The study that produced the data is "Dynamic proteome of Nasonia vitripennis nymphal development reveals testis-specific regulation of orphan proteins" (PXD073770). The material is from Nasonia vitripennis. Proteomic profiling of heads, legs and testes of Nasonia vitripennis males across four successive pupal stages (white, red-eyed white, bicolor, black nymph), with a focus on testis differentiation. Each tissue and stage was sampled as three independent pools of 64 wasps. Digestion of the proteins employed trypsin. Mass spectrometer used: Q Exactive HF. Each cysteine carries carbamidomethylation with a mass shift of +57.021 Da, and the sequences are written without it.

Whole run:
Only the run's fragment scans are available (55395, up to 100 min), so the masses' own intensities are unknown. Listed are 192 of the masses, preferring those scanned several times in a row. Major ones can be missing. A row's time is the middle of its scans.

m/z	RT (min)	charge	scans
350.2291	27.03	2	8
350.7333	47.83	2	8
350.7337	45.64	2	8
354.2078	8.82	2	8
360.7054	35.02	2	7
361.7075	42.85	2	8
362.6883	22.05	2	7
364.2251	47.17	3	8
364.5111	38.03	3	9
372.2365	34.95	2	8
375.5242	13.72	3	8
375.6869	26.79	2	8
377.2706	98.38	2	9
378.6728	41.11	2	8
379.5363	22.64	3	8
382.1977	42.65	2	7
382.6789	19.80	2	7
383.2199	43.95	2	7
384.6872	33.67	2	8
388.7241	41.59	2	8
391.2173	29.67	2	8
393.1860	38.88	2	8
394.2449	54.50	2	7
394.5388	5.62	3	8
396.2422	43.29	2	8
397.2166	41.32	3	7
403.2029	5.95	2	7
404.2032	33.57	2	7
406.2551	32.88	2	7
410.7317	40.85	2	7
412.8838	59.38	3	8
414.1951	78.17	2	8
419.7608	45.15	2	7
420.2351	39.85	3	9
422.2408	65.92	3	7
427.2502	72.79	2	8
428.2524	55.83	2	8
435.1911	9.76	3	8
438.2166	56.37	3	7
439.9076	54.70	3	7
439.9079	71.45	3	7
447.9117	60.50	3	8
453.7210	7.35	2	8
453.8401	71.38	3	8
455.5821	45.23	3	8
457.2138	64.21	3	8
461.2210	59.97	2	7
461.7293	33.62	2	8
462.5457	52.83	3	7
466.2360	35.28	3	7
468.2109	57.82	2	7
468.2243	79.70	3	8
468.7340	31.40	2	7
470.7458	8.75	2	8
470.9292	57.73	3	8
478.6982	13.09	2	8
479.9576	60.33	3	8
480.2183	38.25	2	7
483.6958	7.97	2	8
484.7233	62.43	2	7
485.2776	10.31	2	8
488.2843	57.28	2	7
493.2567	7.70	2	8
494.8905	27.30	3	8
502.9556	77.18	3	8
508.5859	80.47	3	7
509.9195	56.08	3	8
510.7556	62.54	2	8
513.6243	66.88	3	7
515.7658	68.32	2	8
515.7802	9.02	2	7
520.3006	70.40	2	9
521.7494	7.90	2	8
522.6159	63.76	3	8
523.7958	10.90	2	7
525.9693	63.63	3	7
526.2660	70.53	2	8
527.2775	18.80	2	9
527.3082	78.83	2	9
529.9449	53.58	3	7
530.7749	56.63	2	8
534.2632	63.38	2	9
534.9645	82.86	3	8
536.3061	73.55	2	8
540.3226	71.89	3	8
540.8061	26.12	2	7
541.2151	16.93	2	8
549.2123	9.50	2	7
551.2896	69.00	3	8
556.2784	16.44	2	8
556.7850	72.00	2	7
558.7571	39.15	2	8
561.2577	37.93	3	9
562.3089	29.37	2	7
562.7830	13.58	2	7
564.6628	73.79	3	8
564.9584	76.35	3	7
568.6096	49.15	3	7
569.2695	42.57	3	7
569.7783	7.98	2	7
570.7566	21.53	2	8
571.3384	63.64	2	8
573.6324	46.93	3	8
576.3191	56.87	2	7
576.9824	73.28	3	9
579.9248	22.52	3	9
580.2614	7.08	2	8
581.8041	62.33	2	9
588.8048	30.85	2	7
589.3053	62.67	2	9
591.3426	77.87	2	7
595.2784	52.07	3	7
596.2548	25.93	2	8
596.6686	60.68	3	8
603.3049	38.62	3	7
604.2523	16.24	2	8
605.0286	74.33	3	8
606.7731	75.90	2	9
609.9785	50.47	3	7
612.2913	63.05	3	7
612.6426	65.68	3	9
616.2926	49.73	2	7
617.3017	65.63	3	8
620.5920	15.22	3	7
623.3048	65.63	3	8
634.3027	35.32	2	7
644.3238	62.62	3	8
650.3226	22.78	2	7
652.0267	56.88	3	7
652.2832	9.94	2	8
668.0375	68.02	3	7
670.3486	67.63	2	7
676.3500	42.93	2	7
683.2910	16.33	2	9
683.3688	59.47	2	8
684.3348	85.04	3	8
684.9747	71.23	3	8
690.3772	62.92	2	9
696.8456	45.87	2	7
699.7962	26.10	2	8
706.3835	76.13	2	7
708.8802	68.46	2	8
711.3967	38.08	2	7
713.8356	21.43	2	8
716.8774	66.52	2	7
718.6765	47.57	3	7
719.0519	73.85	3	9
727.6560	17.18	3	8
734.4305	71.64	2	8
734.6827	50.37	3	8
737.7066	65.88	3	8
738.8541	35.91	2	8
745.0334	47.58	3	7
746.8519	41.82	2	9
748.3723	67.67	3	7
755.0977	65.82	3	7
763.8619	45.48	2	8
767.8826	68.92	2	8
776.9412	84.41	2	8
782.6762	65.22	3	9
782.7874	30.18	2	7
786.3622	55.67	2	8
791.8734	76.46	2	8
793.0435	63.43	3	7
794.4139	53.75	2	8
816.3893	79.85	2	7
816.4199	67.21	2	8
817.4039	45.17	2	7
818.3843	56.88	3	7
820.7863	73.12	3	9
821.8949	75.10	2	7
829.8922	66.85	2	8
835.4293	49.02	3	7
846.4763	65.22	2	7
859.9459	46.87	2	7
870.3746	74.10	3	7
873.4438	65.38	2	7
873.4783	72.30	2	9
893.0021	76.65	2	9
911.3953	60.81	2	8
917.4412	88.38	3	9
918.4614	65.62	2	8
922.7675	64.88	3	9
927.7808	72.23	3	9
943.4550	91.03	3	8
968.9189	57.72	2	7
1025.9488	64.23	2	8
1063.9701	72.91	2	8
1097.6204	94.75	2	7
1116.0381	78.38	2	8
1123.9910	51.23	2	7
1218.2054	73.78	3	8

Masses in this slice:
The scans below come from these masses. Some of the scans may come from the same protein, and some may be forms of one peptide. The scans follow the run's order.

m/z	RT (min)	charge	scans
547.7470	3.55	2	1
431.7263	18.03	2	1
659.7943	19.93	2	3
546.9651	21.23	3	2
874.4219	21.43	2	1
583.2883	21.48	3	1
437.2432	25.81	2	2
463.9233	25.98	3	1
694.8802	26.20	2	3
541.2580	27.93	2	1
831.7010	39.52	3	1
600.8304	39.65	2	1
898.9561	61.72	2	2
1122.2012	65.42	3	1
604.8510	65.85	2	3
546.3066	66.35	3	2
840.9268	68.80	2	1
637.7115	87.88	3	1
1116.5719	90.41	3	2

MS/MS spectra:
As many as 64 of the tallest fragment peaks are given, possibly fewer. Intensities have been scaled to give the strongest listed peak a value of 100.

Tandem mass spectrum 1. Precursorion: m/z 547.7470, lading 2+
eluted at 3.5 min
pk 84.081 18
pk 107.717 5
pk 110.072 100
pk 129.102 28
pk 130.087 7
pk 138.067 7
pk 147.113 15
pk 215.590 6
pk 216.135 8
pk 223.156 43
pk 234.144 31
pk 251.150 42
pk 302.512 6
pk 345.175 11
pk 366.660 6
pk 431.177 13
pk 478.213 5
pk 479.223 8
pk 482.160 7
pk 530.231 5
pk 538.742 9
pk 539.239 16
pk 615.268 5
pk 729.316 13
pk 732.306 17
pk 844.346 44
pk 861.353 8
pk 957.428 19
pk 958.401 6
Ion assignments:
mz,ion
147.113,y(1) +K
234.144,y(2) +S
478.213,y(4) +DE
615.268,y(5) +H
729.316,y(6) +N
844.346,y(7) +D
957.428,y(8) +L
479.223,y(8)++
251.150,b(2) +HL
732.306,b(6)
366.660,b(6)++
861.353,b(7) +E
431.177,b(7)++
129.102,y(1)-H2O
130.087,y(1)-NH3
216.135,y(2)-H2O
345.175,y(3)-H2O
223.156,a(2)
538.742,p-H2O++
539.239,p-NH3++
482.160,int. DNHD
84.081,immonium K-NH3
110.072,immonium H
Best match: HLDNHDESK (99%)
Source protein: Zinc carboxypeptidase A 1 (100123215, A0A7M7IRB7)

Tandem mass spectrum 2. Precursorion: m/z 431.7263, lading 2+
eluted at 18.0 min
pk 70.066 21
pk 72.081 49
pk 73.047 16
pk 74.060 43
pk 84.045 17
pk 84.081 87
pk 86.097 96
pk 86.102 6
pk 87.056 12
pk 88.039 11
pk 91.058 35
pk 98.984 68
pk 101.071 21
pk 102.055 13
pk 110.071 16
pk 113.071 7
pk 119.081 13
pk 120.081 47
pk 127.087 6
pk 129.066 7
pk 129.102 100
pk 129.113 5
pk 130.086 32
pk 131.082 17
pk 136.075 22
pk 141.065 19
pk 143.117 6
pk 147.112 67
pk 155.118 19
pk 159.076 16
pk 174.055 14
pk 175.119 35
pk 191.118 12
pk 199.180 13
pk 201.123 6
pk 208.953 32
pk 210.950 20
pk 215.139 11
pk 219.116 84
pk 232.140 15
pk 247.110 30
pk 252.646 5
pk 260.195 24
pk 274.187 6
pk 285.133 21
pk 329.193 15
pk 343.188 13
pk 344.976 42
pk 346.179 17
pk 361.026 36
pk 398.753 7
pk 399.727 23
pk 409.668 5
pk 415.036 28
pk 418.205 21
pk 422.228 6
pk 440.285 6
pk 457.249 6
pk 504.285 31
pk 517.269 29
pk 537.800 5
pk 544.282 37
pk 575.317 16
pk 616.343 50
Ion assignments:
mz,ion
175.119,y(1) +R
232.140,y(2) +G
418.205,y(4) +GE
517.269,y(5) +V
616.343,y(6) +V
247.110,b(2) +M(+15.99)V
346.179,b(3) +V
219.116,a(2)
399.727,p-CH4SO++
72.081,immonium V
84.045,immonium E-H2O
102.055,immonium E
129.113,immonium R
Best match: M(+15.99)VVVGEGR (99%)
Source protein: Actin-interacting protein 1 (A0A7M7PXV1)

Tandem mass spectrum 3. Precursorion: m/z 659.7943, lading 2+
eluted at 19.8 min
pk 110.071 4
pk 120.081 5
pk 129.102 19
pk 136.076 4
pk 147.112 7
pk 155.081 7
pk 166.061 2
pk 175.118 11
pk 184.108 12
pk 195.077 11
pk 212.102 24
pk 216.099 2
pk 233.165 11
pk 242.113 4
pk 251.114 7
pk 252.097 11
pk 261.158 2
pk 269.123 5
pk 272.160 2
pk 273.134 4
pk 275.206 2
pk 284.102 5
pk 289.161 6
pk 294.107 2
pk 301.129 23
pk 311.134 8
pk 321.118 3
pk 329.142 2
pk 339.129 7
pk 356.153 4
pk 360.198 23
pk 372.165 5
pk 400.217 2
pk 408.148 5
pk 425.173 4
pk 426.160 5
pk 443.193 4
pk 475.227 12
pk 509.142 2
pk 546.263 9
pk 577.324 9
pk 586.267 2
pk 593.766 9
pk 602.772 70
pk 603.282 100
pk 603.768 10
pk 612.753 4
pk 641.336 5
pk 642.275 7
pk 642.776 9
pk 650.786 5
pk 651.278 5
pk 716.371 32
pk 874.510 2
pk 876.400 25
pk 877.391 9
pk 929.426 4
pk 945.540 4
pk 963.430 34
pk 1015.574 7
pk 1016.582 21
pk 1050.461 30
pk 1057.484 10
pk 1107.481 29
Ion assignments:
mz,ion
175.118,y(1) +R
289.161,y(2) +N
360.198,y(3) +A
475.227,y(4) +D
546.263,y(5) +A
603.282,y(6) +G
716.371,y(7) +L
876.400,y(8) +C
963.430,y(9) +S
1050.461,y(10) +S
1107.481,y(11) +G
602.772,y(12)++ +P
212.102,b(2) +NP
269.123,b(3) +G
356.153,b(4) +S
443.193,b(5) +S
593.766,y(12)-H2O++
195.077,b(2)-NH3
251.114,b(3)-H2O
252.097,b(3)-NH3
339.129,b(4)-NH3
425.173,b(5)-H2O
426.160,b(5)-NH3
184.108,a(2)
650.786,p-H2O++
651.278,p-NH3++
155.081,int. PG
242.113,int. PGS
329.142,int. PGSS
Best match: NPGSSCLGADANR (99%)
Source protein: Zinc carboxypeptidase A 1 (100123215, A0A7M7IRB7)

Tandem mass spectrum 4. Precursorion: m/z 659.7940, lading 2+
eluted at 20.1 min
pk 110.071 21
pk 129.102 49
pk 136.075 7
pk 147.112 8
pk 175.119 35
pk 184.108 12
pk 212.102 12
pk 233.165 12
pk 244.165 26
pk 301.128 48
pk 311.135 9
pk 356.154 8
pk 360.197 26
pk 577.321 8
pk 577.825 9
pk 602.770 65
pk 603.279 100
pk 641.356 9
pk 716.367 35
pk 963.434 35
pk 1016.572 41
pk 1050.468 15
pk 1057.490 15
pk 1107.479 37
Same precursor as scan 3 and at about the same time. Shared peaks include scan 3's y(1), y(3), y(6), y(7), y(9), y(10), y(11) and y(12)++.
Ion assignments:
mz,ion
175.119,y(1) +R
360.197,y(3) +AN
603.279,y(6) +GAD
716.367,y(7) +L
963.434,y(9) +SC
1050.468,y(10) +S
1107.479,y(11) +G
602.770,y(12)++ +P
212.102,b(2) +NP
356.154,b(4) +GS
184.108,a(2)
Best match: NPGSSCLGADANR (99%)
Source protein: Zinc carboxypeptidase A 1 (100123215, A0A7M7IRB7)

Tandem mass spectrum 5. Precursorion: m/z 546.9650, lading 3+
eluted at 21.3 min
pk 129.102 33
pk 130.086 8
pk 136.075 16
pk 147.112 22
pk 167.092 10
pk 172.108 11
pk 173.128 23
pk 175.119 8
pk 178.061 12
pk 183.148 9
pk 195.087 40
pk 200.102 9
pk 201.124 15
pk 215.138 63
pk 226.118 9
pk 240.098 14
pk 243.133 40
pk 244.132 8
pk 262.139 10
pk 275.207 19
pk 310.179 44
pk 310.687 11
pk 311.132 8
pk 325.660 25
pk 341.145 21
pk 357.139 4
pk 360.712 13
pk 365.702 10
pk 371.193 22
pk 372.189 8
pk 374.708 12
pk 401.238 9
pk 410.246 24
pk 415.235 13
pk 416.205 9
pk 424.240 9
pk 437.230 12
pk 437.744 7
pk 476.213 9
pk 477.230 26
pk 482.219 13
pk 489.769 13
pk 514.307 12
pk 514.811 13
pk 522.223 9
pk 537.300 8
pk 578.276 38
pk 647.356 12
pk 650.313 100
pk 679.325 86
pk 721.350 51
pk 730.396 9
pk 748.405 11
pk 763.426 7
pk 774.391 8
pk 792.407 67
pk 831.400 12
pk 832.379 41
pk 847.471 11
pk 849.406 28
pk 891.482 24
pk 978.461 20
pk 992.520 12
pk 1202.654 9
Ion assignments:
mz,ion
147.112,y(1) +K
262.139,y(2) +D
477.230,y(4) +SQ
578.276,y(5) +T
679.325,y(6) +T
792.407,y(7) +L
891.482,y(8) +V
992.520,y(9) +T
1202.654,y(11) +PI
195.087,b(2) +GH
437.230,b(4) +NK
647.356,b(6) +PI
748.405,b(7) +T
374.708,b(7)++
847.471,b(8) +V
424.240,b(8)++
129.102,y(1)-H2O
130.086,y(1)-NH3
244.132,y(2)-H2O
372.189,y(3)-H2O
774.391,y(7)-H2O
730.396,b(7)-H2O
365.702,b(7)-H2O++
415.235,b(8)-H2O++
167.092,a(2)
Best match: GHNKPITVLTTSQDK (99%)
Source protein: Actin-interacting protein 1 (A0A7M7PXV1)

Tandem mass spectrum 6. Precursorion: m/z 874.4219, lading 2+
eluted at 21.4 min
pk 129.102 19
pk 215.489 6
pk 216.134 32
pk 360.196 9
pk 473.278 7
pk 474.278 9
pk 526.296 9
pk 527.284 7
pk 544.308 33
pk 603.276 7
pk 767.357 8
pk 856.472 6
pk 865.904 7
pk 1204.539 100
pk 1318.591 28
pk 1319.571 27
Ion assignments:
mz,ion
360.196,y(3) +ANR
603.276,y(6) +GAD
1204.539,y(12)
1318.591,y(13) +N
767.357,y(15)++ +SK
544.308,b(5)
526.296,b(5)-H2O
527.284,b(5)-NH3
865.904,p-NH3++
216.134,int. SK
Best match: TLSKNPGSSCLGADANR (90%)
Source protein: Zinc carboxypeptidase A 1 (100123215, A0A7M7IRB7)

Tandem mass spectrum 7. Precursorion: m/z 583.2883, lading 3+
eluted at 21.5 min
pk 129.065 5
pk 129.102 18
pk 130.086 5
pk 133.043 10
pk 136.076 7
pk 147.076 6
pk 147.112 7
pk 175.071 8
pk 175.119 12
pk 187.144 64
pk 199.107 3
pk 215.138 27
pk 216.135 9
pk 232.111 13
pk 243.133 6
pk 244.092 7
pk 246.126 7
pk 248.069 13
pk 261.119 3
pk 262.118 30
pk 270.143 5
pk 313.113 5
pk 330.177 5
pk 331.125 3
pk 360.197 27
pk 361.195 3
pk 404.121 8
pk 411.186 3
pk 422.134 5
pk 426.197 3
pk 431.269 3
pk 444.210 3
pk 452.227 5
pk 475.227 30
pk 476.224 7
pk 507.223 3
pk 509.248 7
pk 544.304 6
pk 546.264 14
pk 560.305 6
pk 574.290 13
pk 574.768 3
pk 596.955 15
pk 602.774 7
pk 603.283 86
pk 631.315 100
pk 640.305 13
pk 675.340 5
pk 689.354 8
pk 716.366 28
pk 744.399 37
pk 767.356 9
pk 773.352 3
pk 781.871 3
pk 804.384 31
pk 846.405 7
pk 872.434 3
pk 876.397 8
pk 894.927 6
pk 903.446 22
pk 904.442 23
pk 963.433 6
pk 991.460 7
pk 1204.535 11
The same neutral mass as scan 6, at another charge and at about the same time. Recurring here: scan 6's b(5), y(3), y(6), y(12) and y(15)++.
Ion assignments:
mz,ion
175.119,y(1) +R
360.197,y(3) +AN
475.227,y(4) +D
546.264,y(5) +A
603.283,y(6) +G
716.366,y(7) +L
876.397,y(8) +C
963.433,y(9) +S
1204.535,y(12) +PGS
602.774,y(12)++
767.356,y(15)++ +SKN
215.138,b(2) +TL
544.304,b(5) +SKN
872.434,b(9)
187.144,a(2)
244.092,int. GAD
330.177,int. SKN
133.043,immonium C(cam)
Best match: TLSKNPGSSCLGADANR (90%)
Source protein: Zinc carboxypeptidase A 1 (100123215, A0A7M7IRB7)

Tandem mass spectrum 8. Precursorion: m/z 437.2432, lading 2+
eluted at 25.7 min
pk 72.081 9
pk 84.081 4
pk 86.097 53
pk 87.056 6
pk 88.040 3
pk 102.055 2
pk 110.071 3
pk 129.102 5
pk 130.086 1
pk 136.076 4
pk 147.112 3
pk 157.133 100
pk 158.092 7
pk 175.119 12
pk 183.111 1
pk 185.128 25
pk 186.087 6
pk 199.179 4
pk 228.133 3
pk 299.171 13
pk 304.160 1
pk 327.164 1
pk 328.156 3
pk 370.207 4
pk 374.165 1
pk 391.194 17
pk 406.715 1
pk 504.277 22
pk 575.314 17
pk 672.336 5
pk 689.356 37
Ion assignments:
mz,ion
175.119,y(1) +R
304.160,y(2) +E
391.194,y(3) +S
504.277,y(4) +L
575.314,y(5) +A
689.356,y(6) +N
185.128,b(2) +AI
299.171,b(3) +N
370.207,b(4) +A
158.092,y(1)-NH3
374.165,y(3)-NH3
672.336,y(6)-NH3
157.133,a(2)
186.087,int. NA
228.133,int. IN
86.097,immonium L/I
87.056,immonium N
102.055,immonium E
Best match: AINALSER (99%)
Source protein: Zinc carboxypeptidase A 1 (100123215, A0A7M7IRB7)

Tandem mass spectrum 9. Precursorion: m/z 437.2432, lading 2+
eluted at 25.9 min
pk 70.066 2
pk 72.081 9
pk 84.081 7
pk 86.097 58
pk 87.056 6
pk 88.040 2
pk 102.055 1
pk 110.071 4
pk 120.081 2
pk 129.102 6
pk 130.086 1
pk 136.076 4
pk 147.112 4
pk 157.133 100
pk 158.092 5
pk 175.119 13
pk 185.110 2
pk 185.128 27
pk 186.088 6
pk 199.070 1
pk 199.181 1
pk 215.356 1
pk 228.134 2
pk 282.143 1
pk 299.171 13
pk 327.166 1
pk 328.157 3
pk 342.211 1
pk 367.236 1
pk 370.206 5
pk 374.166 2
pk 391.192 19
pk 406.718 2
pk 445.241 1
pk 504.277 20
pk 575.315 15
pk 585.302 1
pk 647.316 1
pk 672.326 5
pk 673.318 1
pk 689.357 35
The same precursor as scan 8 and at about the same time. Recurring here: that scan's b(2), b(3), b(4), y(1), y(3), y(4), y(5) and y(6).
Ion assignments:
mz,ion
175.119,y(1) +R
391.192,y(3) +SE
504.277,y(4) +L
575.315,y(5) +A
689.357,y(6) +N
185.128,b(2) +AI
299.171,b(3) +N
370.206,b(4) +A
158.092,y(1)-NH3
374.166,y(3)-NH3
672.326,y(6)-NH3
282.143,b(3)-NH3
157.133,a(2)
342.211,a(4)
186.088,int. NA
228.134,int. IN
86.097,immonium L/I
87.056,immonium N
102.055,immonium E
Best match: AINALSER (99%)
Source protein: Zinc carboxypeptidase A 1 (100123215, A0A7M7IRB7)

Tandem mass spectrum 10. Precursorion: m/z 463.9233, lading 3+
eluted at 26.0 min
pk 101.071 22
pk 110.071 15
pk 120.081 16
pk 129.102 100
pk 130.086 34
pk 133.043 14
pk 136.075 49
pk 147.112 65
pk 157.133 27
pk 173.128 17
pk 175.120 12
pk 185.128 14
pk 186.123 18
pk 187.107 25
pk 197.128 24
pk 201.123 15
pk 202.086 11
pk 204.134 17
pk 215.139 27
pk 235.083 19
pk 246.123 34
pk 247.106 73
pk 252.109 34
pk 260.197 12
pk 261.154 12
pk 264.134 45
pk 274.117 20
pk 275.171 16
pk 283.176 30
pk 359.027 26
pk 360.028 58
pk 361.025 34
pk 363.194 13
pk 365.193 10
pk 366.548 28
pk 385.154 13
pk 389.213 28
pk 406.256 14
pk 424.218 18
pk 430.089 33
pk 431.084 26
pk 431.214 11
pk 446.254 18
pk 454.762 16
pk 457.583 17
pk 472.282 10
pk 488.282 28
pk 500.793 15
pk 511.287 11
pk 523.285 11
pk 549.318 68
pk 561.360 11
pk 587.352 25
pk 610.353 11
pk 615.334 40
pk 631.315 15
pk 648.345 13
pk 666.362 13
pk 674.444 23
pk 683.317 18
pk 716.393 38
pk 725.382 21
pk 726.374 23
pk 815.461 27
Ion assignments:
mz,ion
147.112,y(1) +K
204.134,y(2) +G
275.171,y(3) +A
389.213,y(4) +N
488.282,y(5) +V
587.352,y(6) +V
716.393,y(7) +E
815.461,y(8) +V
472.282,y(9)++ +K
500.793,y(10)++ +G
549.318,y(11)++ +P
366.548,y(11)+++
129.102,y(1)-H2O
130.086,y(1)-NH3
186.123,y(2)-H2O
187.107,y(2)-NH3
274.117,b(2)-H2O
101.071,a(1)
264.134,a(2)
457.583,p-H2O+++
283.176,int. PGK
511.287,int. PGKVE
610.353,int. PGKVEV
136.075,immonium Y
Best match: QYPGKVEVVNAGK at M+1 (99%)
Source protein: Zinc carboxypeptidase A 1 (100123215, A0A7M7IRB7)

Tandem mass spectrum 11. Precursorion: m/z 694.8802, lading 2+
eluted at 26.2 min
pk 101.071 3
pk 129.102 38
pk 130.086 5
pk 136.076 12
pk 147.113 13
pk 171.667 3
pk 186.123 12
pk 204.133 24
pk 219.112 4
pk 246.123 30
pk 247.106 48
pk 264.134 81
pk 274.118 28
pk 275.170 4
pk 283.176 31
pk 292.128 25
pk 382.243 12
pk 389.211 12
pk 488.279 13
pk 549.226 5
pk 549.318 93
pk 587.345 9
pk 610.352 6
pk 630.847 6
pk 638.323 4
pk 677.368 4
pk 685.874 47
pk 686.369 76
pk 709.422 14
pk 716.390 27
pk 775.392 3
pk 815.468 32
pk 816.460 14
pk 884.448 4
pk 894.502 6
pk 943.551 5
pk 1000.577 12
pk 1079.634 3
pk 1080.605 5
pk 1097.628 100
Ion assignments:
mz,ion
147.113,y(1) +K
204.133,y(2) +G
275.170,y(3) +A
389.211,y(4) +N
488.279,y(5) +V
587.345,y(6) +V
716.390,y(7) +E
815.468,y(8) +V
943.551,y(9) +K
1000.577,y(10) +G
1097.628,y(11) +P
549.318,y(11)++
630.847,y(12)++ +Y
292.128,b(2) +QY
129.102,y(1)-H2O
130.086,y(1)-NH3
186.123,y(2)-H2O
1080.605,y(11)-NH3
274.118,b(2)-H2O
884.448,b(8)-NH3
101.071,a(1)
264.134,a(2)
685.874,p-H2O++
686.369,p-NH3++
283.176,int. PGK
382.243,int. PGKV
610.352,int. PGKVEV
136.076,immonium Y
Best match: QYPGKVEVVNAGK (99%)
Source protein: Zinc carboxypeptidase A 1 (100123215, A0A7M7IRB7)

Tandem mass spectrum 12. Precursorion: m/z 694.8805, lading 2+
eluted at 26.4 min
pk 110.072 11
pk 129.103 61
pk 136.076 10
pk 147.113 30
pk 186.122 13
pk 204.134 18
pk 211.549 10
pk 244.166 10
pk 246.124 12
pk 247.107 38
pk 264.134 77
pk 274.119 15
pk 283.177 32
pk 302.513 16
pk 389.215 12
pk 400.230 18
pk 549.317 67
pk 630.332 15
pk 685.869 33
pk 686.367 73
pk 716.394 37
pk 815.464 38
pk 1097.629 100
The same precursor as scan 11 and at about the same time. Recurring here: scan 11's y(1), y(2), y(4), y(7), y(8), y(11) and y(11)++.
Ion assignments:
mz,ion
147.113,y(1) +K
204.134,y(2) +G
389.215,y(4) +NA
716.394,y(7) +EVV
815.464,y(8) +V
1097.629,y(11) +PGK
549.317,y(11)++
129.103,y(1)-H2O
186.122,y(2)-H2O
274.119,b(2)-H2O
264.134,a(2)
685.869,p-H2O++
686.367,p-NH3++
283.177,int. PGK
136.076,immonium Y
Best match: QYPGKVEVVNAGK (99%)
Source protein: Zinc carboxypeptidase A 1 (100123215, A0A7M7IRB7)

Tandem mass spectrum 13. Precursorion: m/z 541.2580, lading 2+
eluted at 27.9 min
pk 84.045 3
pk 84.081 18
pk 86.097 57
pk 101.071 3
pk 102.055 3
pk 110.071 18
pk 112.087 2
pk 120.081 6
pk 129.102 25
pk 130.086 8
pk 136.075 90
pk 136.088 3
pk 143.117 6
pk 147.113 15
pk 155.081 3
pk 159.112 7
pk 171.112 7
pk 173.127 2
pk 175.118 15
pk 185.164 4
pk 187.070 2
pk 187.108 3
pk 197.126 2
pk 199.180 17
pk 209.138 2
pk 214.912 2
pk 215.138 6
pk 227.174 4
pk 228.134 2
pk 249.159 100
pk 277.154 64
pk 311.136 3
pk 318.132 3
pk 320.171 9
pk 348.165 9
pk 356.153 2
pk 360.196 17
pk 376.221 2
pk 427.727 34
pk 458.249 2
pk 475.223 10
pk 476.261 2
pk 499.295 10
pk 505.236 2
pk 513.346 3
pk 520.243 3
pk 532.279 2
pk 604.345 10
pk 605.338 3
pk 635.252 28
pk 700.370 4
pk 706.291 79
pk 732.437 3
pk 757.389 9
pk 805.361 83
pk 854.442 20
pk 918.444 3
Ion assignments:
mz,ion
175.118,y(1) +R
360.196,y(3) +AN
475.223,y(4) +D
635.252,y(5) +C
318.132,y(5)++
706.291,y(6) +A
805.361,y(7) +V
918.444,y(8) +L
277.154,b(2) +YL
376.221,b(3) +V
249.159,a(2)
143.117,int. VA-CO
171.112,int. VA
187.070,int. DA
86.097,immonium L/I
112.087,immonium R-NH3
136.075,immonium Y
Best match: YLVACDANR (99%)
Source protein: Actin-interacting protein 1 (A0A7M7PXV1)

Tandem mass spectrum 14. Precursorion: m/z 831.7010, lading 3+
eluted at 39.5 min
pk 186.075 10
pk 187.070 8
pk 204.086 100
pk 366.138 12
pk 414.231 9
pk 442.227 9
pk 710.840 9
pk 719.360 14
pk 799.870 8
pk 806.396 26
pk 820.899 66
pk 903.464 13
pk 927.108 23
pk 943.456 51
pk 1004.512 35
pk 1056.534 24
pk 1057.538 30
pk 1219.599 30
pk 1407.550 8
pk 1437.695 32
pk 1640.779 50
Ion assignments:
mz,ion
1640.779,y(15)
820.899,y(15)++
1407.550,b(12)
Best match: NDTFQCSSGHCIPAALRCDGAR (25%)
Source protein: EGF-like domain-containing protein (A0A7M7PZD4), if the peptide is right

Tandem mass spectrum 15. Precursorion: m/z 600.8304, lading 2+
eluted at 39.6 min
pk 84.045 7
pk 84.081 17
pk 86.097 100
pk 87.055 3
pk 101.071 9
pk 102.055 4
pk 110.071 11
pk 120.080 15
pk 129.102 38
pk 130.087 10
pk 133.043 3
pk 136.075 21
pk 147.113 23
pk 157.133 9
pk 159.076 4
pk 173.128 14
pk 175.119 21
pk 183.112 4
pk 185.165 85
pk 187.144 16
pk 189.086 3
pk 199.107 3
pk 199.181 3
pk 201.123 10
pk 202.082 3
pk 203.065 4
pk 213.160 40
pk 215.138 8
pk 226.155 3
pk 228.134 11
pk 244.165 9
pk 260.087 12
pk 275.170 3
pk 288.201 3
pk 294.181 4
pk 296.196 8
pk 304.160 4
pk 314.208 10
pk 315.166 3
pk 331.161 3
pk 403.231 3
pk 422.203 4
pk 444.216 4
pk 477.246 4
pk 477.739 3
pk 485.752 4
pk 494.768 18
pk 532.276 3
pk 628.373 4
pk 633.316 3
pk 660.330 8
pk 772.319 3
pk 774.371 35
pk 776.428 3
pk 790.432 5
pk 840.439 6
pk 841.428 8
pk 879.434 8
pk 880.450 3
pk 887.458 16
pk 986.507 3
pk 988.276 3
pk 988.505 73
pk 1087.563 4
Ion assignments:
mz,ion
175.119,y(1) +R
304.160,y(2) +E
403.231,y(3) +V
532.276,y(4) +E
660.330,y(5) +Q
774.371,y(6) +N
887.458,y(7) +L
988.505,y(8) +T
1087.563,y(9) +V
213.160,b(2) +IV
314.208,b(3) +T
485.752,y(8)-H2O++
296.196,b(3)-H2O
185.165,a(2)
173.128,int. VT-CO
183.112,int. VT-H2O
187.144,int. TL-CO
201.123,int. VT
215.138,int. TL
228.134,int. LN
84.045,immonium E-H2O
86.097,immonium L/I
87.055,immonium N
101.071,immonium Q
102.055,immonium E
Best match: IVTLNQEVER (99%)
Source protein: Nucleoporin NSP1-like C-terminal domain-containing protein (100122884, A0A7M7G8N0)

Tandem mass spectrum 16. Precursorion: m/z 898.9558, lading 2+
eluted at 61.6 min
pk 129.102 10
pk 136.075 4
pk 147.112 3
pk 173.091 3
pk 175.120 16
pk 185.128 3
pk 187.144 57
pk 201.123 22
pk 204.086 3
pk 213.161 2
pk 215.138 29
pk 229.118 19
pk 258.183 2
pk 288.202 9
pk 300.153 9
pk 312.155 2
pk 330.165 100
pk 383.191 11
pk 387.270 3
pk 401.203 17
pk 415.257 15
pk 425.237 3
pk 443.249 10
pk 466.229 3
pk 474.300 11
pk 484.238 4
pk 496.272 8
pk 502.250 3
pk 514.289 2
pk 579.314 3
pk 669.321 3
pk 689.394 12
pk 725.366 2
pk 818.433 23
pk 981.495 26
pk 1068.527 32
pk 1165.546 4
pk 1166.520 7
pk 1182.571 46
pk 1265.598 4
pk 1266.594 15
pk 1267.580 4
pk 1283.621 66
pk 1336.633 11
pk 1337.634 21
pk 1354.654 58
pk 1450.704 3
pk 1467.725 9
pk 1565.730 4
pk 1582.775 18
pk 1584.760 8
Ion assignments:
mz,ion
175.120,y(1) +R
288.202,y(2) +L
387.270,y(3) +V
474.300,y(4) +S
689.394,y(6) +NT
818.433,y(7) +E
981.495,y(8) +Y
1068.527,y(9) +S
1182.571,y(10) +N
1283.621,y(11) +T
1354.654,y(12) +A
1467.725,y(13) +I
1582.775,y(14) +D
215.138,b(2) +TI
330.165,b(3) +D
443.249,b(4) +I
514.289,b(5) +A
1165.546,y(10)-NH3
1265.598,y(11)-H2O
1266.594,y(11)-NH3
1336.633,y(12)-H2O
1337.634,y(12)-NH3
669.321,y(12)-NH3++
1450.704,y(13)-NH3
725.366,y(13)-H2O++
1565.730,y(14)-NH3
312.155,b(3)-H2O
425.237,b(4)-H2O
496.272,b(5)-H2O
187.144,a(2)
415.257,a(4)
173.091,int. AT
185.128,int. IA
201.123,int. ID-CO
213.161,int. VL
229.118,int. ID
300.153,int. DIA
401.203,int. DIAT
136.075,immonium Y
Best match: TIDIATNSYENTSVLR (99%)
Source protein: Actin-interacting protein 1 (A0A7M7PXV1)

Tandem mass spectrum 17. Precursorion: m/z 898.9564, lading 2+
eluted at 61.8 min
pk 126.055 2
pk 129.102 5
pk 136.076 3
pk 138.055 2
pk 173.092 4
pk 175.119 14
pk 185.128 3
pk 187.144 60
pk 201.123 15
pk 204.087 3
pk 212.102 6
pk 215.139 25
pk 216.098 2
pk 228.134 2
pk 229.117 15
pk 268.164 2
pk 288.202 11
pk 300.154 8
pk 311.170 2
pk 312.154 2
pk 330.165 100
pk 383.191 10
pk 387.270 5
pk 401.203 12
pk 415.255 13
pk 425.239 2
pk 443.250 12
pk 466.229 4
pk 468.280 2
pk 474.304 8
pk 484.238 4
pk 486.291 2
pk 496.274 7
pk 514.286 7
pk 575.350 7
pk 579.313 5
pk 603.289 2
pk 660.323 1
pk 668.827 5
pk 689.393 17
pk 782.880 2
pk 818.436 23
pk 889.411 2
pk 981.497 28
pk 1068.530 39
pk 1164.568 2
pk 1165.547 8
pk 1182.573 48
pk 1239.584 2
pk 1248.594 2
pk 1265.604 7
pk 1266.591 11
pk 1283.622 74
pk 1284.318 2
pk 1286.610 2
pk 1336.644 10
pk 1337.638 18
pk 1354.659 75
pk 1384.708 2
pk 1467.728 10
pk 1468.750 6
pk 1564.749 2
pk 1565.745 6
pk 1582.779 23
The same precursor as scan 16 and at about the same time. The peaks in common include that scan's y(6), y(7), y(8), y(9), y(10), y(11), y(12) and y(14).
Ion assignments:
mz,ion
175.119,y(1) +R
288.202,y(2) +L
387.270,y(3) +V
474.304,y(4) +S
575.350,y(5) +T
689.393,y(6) +N
818.436,y(7) +E
981.497,y(8) +Y
1068.530,y(9) +S
1182.573,y(10) +N
1283.622,y(11) +T
1354.659,y(12) +A
1582.779,y(14) +DI
215.139,b(2) +TI
330.165,b(3) +D
443.250,b(4) +I
514.286,b(5) +A
1164.568,y(10)-H2O
1165.547,y(10)-NH3
1265.604,y(11)-H2O
1266.591,y(11)-NH3
1336.644,y(12)-H2O
1337.638,y(12)-NH3
668.827,y(12)-H2O++
1564.749,y(14)-H2O
1565.745,y(14)-NH3
782.880,y(14)-H2O++
312.154,b(3)-H2O
425.239,b(4)-H2O
496.274,b(5)-H2O
187.144,a(2)
415.255,a(4)
486.291,a(5)
173.092,int. AT
185.128,int. IA
201.123,int. ID-CO
216.098,int. TN
229.117,int. ID
300.154,int. DIA
401.203,int. DIAT
136.076,immonium Y
Best match: TIDIATNSYENTSVLR (99%)
Source protein: Actin-interacting protein 1 (A0A7M7PXV1)

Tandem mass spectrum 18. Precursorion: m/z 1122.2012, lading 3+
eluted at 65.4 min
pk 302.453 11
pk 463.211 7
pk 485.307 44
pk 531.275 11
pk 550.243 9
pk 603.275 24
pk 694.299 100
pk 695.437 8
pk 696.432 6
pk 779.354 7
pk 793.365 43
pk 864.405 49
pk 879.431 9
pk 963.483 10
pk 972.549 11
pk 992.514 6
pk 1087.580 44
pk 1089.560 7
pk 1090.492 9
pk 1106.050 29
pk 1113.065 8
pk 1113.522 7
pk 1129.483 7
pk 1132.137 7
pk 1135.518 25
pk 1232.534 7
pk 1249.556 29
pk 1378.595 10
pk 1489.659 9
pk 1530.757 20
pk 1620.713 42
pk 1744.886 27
Ion assignments:
mz,ion
463.211,y(4)
550.243,y(5) +S
694.299,y(7) +GS
793.365,y(8) +V
864.405,y(9) +A
963.483,y(10) +V
1135.518,y(12) +GD
1249.556,y(13) +N
1378.595,y(14) +E
1620.713,y(16) +NQ
485.307,b(5)
695.437,b(7) +PI
972.549,b(9) +NY
1087.580,b(10) +D
1530.757,b(14)
1744.886,b(16) +TI
1232.534,y(13)-NH3
1489.659,y(15)-NH3
603.275,int. PINYD
Best match: KVSGLPINYDPSCVTINQENGDVAVGSSSDNK (90%)
Source protein: Actin-interacting protein 1 (A0A7M7PXV1)

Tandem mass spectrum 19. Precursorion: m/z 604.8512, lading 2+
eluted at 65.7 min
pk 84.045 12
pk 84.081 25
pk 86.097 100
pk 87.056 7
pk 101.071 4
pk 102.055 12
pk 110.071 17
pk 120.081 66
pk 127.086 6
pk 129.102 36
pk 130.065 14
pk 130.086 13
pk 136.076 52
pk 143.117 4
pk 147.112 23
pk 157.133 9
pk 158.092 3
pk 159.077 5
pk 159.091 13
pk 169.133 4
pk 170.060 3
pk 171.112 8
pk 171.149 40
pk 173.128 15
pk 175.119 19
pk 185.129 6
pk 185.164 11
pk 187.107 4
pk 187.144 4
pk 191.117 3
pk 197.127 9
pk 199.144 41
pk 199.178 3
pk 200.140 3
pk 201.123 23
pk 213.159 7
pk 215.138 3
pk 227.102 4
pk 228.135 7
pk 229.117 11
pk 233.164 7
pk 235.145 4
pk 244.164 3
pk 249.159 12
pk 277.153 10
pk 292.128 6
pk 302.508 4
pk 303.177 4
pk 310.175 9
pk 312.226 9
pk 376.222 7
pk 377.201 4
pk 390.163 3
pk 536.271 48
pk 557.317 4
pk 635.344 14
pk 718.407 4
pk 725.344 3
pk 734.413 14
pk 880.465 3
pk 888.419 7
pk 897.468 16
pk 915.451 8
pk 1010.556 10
Ion assignments:
mz,ion
147.112,y(1) +K
310.175,y(2) +Y
536.271,y(4) +PE
635.344,y(5) +V
734.413,y(6) +V
897.468,y(7) +Y
1010.556,y(8) +L
199.144,b(2) +VV
312.226,b(3) +L
129.102,y(1)-H2O
130.086,y(1)-NH3
171.149,a(2)
169.133,int. VP-CO
185.164,int. VL-CO
197.127,int. VP
213.159,int. VL
227.102,int. PE
249.159,int. LY-CO
277.153,int. LY
376.222,int. VLY
390.163,int. PEY
84.045,immonium E-H2O
84.081,immonium K-NH3
86.097,immonium L/I
102.055,immonium E
136.076,immonium Y
Best match: VVLYVVPEYK (99%)
Source protein: Actin-interacting protein 1 (A0A7M7PXV1)

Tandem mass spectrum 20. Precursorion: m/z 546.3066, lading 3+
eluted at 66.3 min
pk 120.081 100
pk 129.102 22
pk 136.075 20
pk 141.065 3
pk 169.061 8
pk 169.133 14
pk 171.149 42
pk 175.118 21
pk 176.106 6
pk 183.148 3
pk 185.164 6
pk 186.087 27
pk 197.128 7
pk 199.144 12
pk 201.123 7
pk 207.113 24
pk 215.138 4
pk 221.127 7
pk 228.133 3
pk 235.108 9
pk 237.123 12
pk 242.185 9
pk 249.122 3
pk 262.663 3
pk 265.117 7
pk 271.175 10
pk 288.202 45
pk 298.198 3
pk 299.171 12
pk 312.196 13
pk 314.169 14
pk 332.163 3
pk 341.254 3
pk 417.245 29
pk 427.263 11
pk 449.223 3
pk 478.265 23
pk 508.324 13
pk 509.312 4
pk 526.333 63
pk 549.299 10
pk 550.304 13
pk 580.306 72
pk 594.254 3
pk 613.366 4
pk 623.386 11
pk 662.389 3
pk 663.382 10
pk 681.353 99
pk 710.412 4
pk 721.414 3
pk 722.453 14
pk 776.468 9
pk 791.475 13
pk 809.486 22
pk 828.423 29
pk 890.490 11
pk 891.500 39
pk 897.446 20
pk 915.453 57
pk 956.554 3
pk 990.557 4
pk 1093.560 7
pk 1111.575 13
Ion assignments:
mz,ion
175.118,y(1) +R
288.202,y(2) +L
417.245,y(3) +E
580.306,y(4) +Y
681.353,y(5) +T
828.423,y(6) +F
915.453,y(7) +S
1111.575,y(9) +PV
186.087,b(2) +AN
299.171,b(3) +L
427.263,b(4) +K
526.333,b(5) +V
623.386,b(6) +P
312.196,b(6)++
722.453,b(7) +V
809.486,b(8) +S
956.554,b(9) +F
897.446,y(7)-H2O
449.223,y(7)-H2O++
1093.560,y(9)-H2O
169.061,b(2)-NH3
508.324,b(5)-H2O
509.312,b(5)-NH3
791.475,b(8)-H2O
271.175,a(3)
169.133,int. VP-CO
197.128,int. VP
207.113,int. SF-CO
221.127,int. FT-CO
228.133,int. NL
235.108,int. SF
237.123,int. TY-CO
242.185,int. LK
249.122,int. FT
265.117,int. TY
341.254,int. LKV
120.081,immonium F
136.075,immonium Y
Best match: ANLKVPVSFTYELR (99%)
Source protein: Zinc carboxypeptidase A 1 (100123215, A0A7M7IRB7)
Apparently also in the isolation window: VVDLLAPYAK [z=2] - b(2) 199.144, b(3) 314.169, y(4) 478.265, y(5) 549.299, y(6) 662.389, y(8) 890.490

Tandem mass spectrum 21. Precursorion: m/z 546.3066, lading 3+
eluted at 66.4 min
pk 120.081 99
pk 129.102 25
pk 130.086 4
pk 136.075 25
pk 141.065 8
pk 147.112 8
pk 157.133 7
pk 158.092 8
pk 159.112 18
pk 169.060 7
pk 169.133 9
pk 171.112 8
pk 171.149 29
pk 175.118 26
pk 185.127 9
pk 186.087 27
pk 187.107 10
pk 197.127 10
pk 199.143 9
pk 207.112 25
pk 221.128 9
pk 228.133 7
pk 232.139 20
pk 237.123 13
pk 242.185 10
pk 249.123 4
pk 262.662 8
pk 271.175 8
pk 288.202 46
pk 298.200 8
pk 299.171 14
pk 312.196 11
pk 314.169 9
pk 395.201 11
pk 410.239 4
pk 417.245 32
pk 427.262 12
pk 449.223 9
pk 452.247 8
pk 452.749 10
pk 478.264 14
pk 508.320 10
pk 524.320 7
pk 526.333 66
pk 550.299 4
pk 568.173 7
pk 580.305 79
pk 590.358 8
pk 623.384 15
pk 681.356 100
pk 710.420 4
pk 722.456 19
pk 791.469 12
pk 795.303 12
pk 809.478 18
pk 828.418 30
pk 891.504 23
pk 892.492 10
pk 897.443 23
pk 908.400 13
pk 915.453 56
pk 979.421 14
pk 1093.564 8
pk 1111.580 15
The same precursor as scan 20 and at about the same time. The peaks in common include that scan's y(1), y(2), y(3), y(4), y(5), y(6), y(7) and y(9).
Ion assignments:
mz,ion
175.118,y(1) +R
288.202,y(2) +L
417.245,y(3) +E
580.305,y(4) +Y
681.356,y(5) +T
828.418,y(6) +F
915.453,y(7) +S
1111.580,y(9) +PV
186.087,b(2) +AN
299.171,b(3) +L
427.262,b(4) +K
526.333,b(5) +V
623.384,b(6) +P
312.196,b(6)++
722.456,b(7) +V
809.478,b(8) +S
897.443,y(7)-H2O
449.223,y(7)-H2O++
1093.564,y(9)-H2O
169.060,b(2)-NH3
410.239,b(4)-NH3
508.320,b(5)-H2O
791.469,b(8)-H2O
158.092,a(2)
271.175,a(3)
159.112,int. VS-CO
169.133,int. VP-CO
187.107,int. VS
197.127,int. VP
221.128,int. FT-CO
228.133,int. NL
242.185,int. LK
249.123,int. FT
120.081,immonium F
136.075,immonium Y
Best match: ANLKVPVSFTYELR (99%)
Source protein: Zinc carboxypeptidase A 1 (100123215, A0A7M7IRB7)

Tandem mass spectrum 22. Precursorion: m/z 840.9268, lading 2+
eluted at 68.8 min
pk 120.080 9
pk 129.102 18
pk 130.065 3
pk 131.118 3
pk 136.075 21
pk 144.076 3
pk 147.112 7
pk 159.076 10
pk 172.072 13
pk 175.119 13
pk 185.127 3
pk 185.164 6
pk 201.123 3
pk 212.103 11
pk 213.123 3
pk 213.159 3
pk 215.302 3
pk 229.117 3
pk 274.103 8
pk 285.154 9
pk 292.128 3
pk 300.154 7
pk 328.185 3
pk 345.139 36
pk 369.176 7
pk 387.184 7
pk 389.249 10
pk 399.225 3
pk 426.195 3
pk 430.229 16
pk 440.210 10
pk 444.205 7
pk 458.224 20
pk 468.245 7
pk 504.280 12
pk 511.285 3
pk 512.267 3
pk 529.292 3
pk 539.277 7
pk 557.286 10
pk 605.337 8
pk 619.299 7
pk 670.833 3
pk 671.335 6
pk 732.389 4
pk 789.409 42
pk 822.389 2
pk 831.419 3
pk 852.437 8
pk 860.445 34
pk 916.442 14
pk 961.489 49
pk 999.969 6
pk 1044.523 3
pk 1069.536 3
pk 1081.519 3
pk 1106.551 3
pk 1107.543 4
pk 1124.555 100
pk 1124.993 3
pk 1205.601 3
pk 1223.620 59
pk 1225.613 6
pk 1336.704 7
Ion assignments:
mz,ion
175.119,y(1) +R
389.249,y(3) +TL
504.280,y(4) +D
619.299,y(5) +D
732.389,y(6) +I
789.409,y(7) +G
860.445,y(8) +A
961.489,y(9) +T
1124.555,y(10) +Y
1223.620,y(11) +V
1336.704,y(12) +I
159.076,b(2) +AS
345.139,b(4) +AD
458.224,b(5) +I
557.286,b(6) +V
1106.551,y(10)-H2O
1107.543,y(10)-NH3
1205.601,y(11)-H2O
212.103,b(3)-H2O
440.210,b(5)-H2O
539.277,b(6)-H2O
1044.523,b(11)-H2O
430.229,a(5)
185.164,int. IV-CO
201.123,int. DI-CO
213.159,int. IV
229.117,int. DI
274.103,int. SAD
300.154,int. ADI
328.185,int. DIV
387.184,int. SADI
399.225,int. ADIV
136.075,immonium Y
Best match: ASADIVYTAGIDDTLR (99%)
Source protein: Actin-interacting protein 1 (A0A7M7PXV1)

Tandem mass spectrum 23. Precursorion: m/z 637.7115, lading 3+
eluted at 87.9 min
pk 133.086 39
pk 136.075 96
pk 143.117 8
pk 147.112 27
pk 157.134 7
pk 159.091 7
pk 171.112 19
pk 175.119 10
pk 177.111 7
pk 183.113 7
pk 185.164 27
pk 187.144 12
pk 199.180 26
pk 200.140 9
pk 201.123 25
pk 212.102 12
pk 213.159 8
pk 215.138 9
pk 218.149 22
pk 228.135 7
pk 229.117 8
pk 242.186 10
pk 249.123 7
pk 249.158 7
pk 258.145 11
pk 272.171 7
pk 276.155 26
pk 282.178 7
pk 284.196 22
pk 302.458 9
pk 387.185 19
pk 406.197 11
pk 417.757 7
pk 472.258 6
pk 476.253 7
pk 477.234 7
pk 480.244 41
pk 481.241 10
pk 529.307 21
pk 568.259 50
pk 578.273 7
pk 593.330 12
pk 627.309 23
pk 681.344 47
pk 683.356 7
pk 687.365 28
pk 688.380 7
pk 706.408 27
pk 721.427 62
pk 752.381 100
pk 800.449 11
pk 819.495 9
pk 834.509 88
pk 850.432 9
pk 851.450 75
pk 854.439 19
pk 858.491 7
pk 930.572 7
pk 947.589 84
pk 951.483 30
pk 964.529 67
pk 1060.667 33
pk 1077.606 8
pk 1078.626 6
Ion assignments:
mz,ion
147.112,y(1) +K
276.155,y(2) +E
568.259,y(4) +YE
681.344,y(5) +L
752.381,y(6) +A
851.450,y(7) +V
964.529,y(8) +I
1077.606,y(9) +I
242.186,b(2) +KL
721.427,b(7)
834.509,b(8) +L
417.757,b(8)++
947.589,b(9) +I
1060.667,b(10) +I
258.145,y(2)-H2O
387.185,y(3)-H2O
930.572,b(9)-NH3
143.117,int. VA-CO
171.112,int. VA
185.164,int. IV-CO
201.123,int. DL-CO
213.159,int. IV
229.117,int. DL
284.196,int. IVA
406.197,int. LYE
477.234,int. ALYE
480.244,int. PPVAD
593.330,int. PPVADL
136.075,immonium Y
Best match: KLPPVADLIIVALYEEK (99%)
Source protein: Enhancer of mRNA-decapping protein 3 (100115104, A0A7M7IW30)

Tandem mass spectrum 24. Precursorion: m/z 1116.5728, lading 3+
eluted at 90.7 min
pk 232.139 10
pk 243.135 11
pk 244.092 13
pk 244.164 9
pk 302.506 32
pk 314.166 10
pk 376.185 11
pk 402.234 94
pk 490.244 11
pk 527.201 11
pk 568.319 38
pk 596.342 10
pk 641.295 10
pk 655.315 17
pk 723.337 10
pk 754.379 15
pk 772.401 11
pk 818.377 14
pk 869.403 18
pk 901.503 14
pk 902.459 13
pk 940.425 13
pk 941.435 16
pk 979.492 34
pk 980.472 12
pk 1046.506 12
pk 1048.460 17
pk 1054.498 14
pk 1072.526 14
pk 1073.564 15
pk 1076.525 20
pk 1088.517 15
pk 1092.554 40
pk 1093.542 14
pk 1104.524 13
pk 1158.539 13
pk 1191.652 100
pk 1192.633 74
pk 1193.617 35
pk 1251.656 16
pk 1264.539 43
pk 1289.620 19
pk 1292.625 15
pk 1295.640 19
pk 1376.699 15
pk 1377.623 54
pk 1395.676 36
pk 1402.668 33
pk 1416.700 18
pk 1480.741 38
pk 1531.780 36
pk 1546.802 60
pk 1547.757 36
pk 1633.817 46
Ion assignments:
mz,ion
869.403,y(7)
1402.668,y(12)
568.319,b(5)
979.492,b(9)
490.244,b(9)++
1191.652,b(11) +IV
596.342,b(11)++
1073.564,b(20)++
314.166,a(3)
Best match: HGFILPADQIVPNGEEILDSFLAM(+15.99)FDEALK at M+2 (25%) / HGFILPADQIVPN(+0.98)GEEILDSFLAM(+15.99)FDEALK at M+1 (5%)
The extra dalton could be deamidation or an isotope peak.
Source protein: Zinc carboxypeptidase A 1 (100123215, A0A7M7IRB7), if the peptide is right

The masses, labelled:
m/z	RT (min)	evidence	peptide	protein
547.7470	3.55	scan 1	HLDNHDESK	Zinc carboxypeptidase A 1 (A0A7M7IRB7)
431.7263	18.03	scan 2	M(+15.99)VVVGEGR	Actin-interacting protein 1 (A0A7M7PXV1)
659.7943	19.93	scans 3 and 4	NPGSSCLGADANR	Zinc carboxypeptidase A 1 (A0A7M7IRB7)
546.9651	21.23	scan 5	GHNKPITVLTTSQDK	Actin-interacting protein 1 (A0A7M7PXV1)
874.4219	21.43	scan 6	TLSKNPGSSCLGADANR	Zinc carboxypeptidase A 1 (A0A7M7IRB7)
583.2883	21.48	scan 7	TLSKNPGSSCLGADANR	Zinc carboxypeptidase A 1 (A0A7M7IRB7)
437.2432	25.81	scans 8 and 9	AINALSER	Zinc carboxypeptidase A 1 (A0A7M7IRB7)
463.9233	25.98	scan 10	QYPGKVEVVNAGK at M+1	Zinc carboxypeptidase A 1 (A0A7M7IRB7)
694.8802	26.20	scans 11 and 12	QYPGKVEVVNAGK	Zinc carboxypeptidase A 1 (A0A7M7IRB7)
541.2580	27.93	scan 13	YLVACDANR	Actin-interacting protein 1 (A0A7M7PXV1)
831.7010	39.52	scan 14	NDTFQCSSGHCIPAALRCDGAR (only a guess)	EGF-like domain-containing protein (A0A7M7PZD4), if the peptide is right
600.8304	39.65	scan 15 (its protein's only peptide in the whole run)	IVTLNQEVER	Nucleoporin NSP1-like C-terminal domain-containing protein (A0A7M7G8N0) (rests on one peptide)
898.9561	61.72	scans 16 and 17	TIDIATNSYENTSVLR	Actin-interacting protein 1 (A0A7M7PXV1)
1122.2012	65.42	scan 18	KVSGLPINYDPSCVTINQENGDVAVGSSSDNK	Actin-interacting protein 1 (A0A7M7PXV1)
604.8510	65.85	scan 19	VVLYVVPEYK	Actin-interacting protein 1 (A0A7M7PXV1)
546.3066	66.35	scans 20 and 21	ANLKVPVSFTYELR	Zinc carboxypeptidase A 1 (A0A7M7IRB7)
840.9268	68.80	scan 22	ASADIVYTAGIDDTLR	Actin-interacting protein 1 (A0A7M7PXV1)
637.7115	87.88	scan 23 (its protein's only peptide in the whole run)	KLPPVADLIIVALYEEK	Enhancer of mRNA-decapping protein 3 (A0A7M7IW30) (rests on one peptide)
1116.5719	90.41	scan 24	HGFILPADQIVPNGEEILDSFLAM(+15.99)FDEALK at M+2 (only a guess)	Zinc carboxypeptidase A 1 (A0A7M7IRB7), if the peptide is right

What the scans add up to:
- Scans 1, 3, 4, 6, 7, 8, 9, 10, 11, 12, 20 and 21: 6 peptides of Zinc carboxypeptidase A 1 (100123215, A0A7M7IRB7). These scans cover residues 130-142, 228-244, 312-320, 326-333 and 360-373 of its 414 residues. Scan 24 may belong here too.
- Scans 2, 5, 13, 16, 17, 18, 19 and 22: 7 peptides of Actin-interacting protein 1 (A0A7M7PXV1). These scans cover residues 117-124, 317-331, 370-401, 432-463, 497-505 and 507-516 of its 603 residues.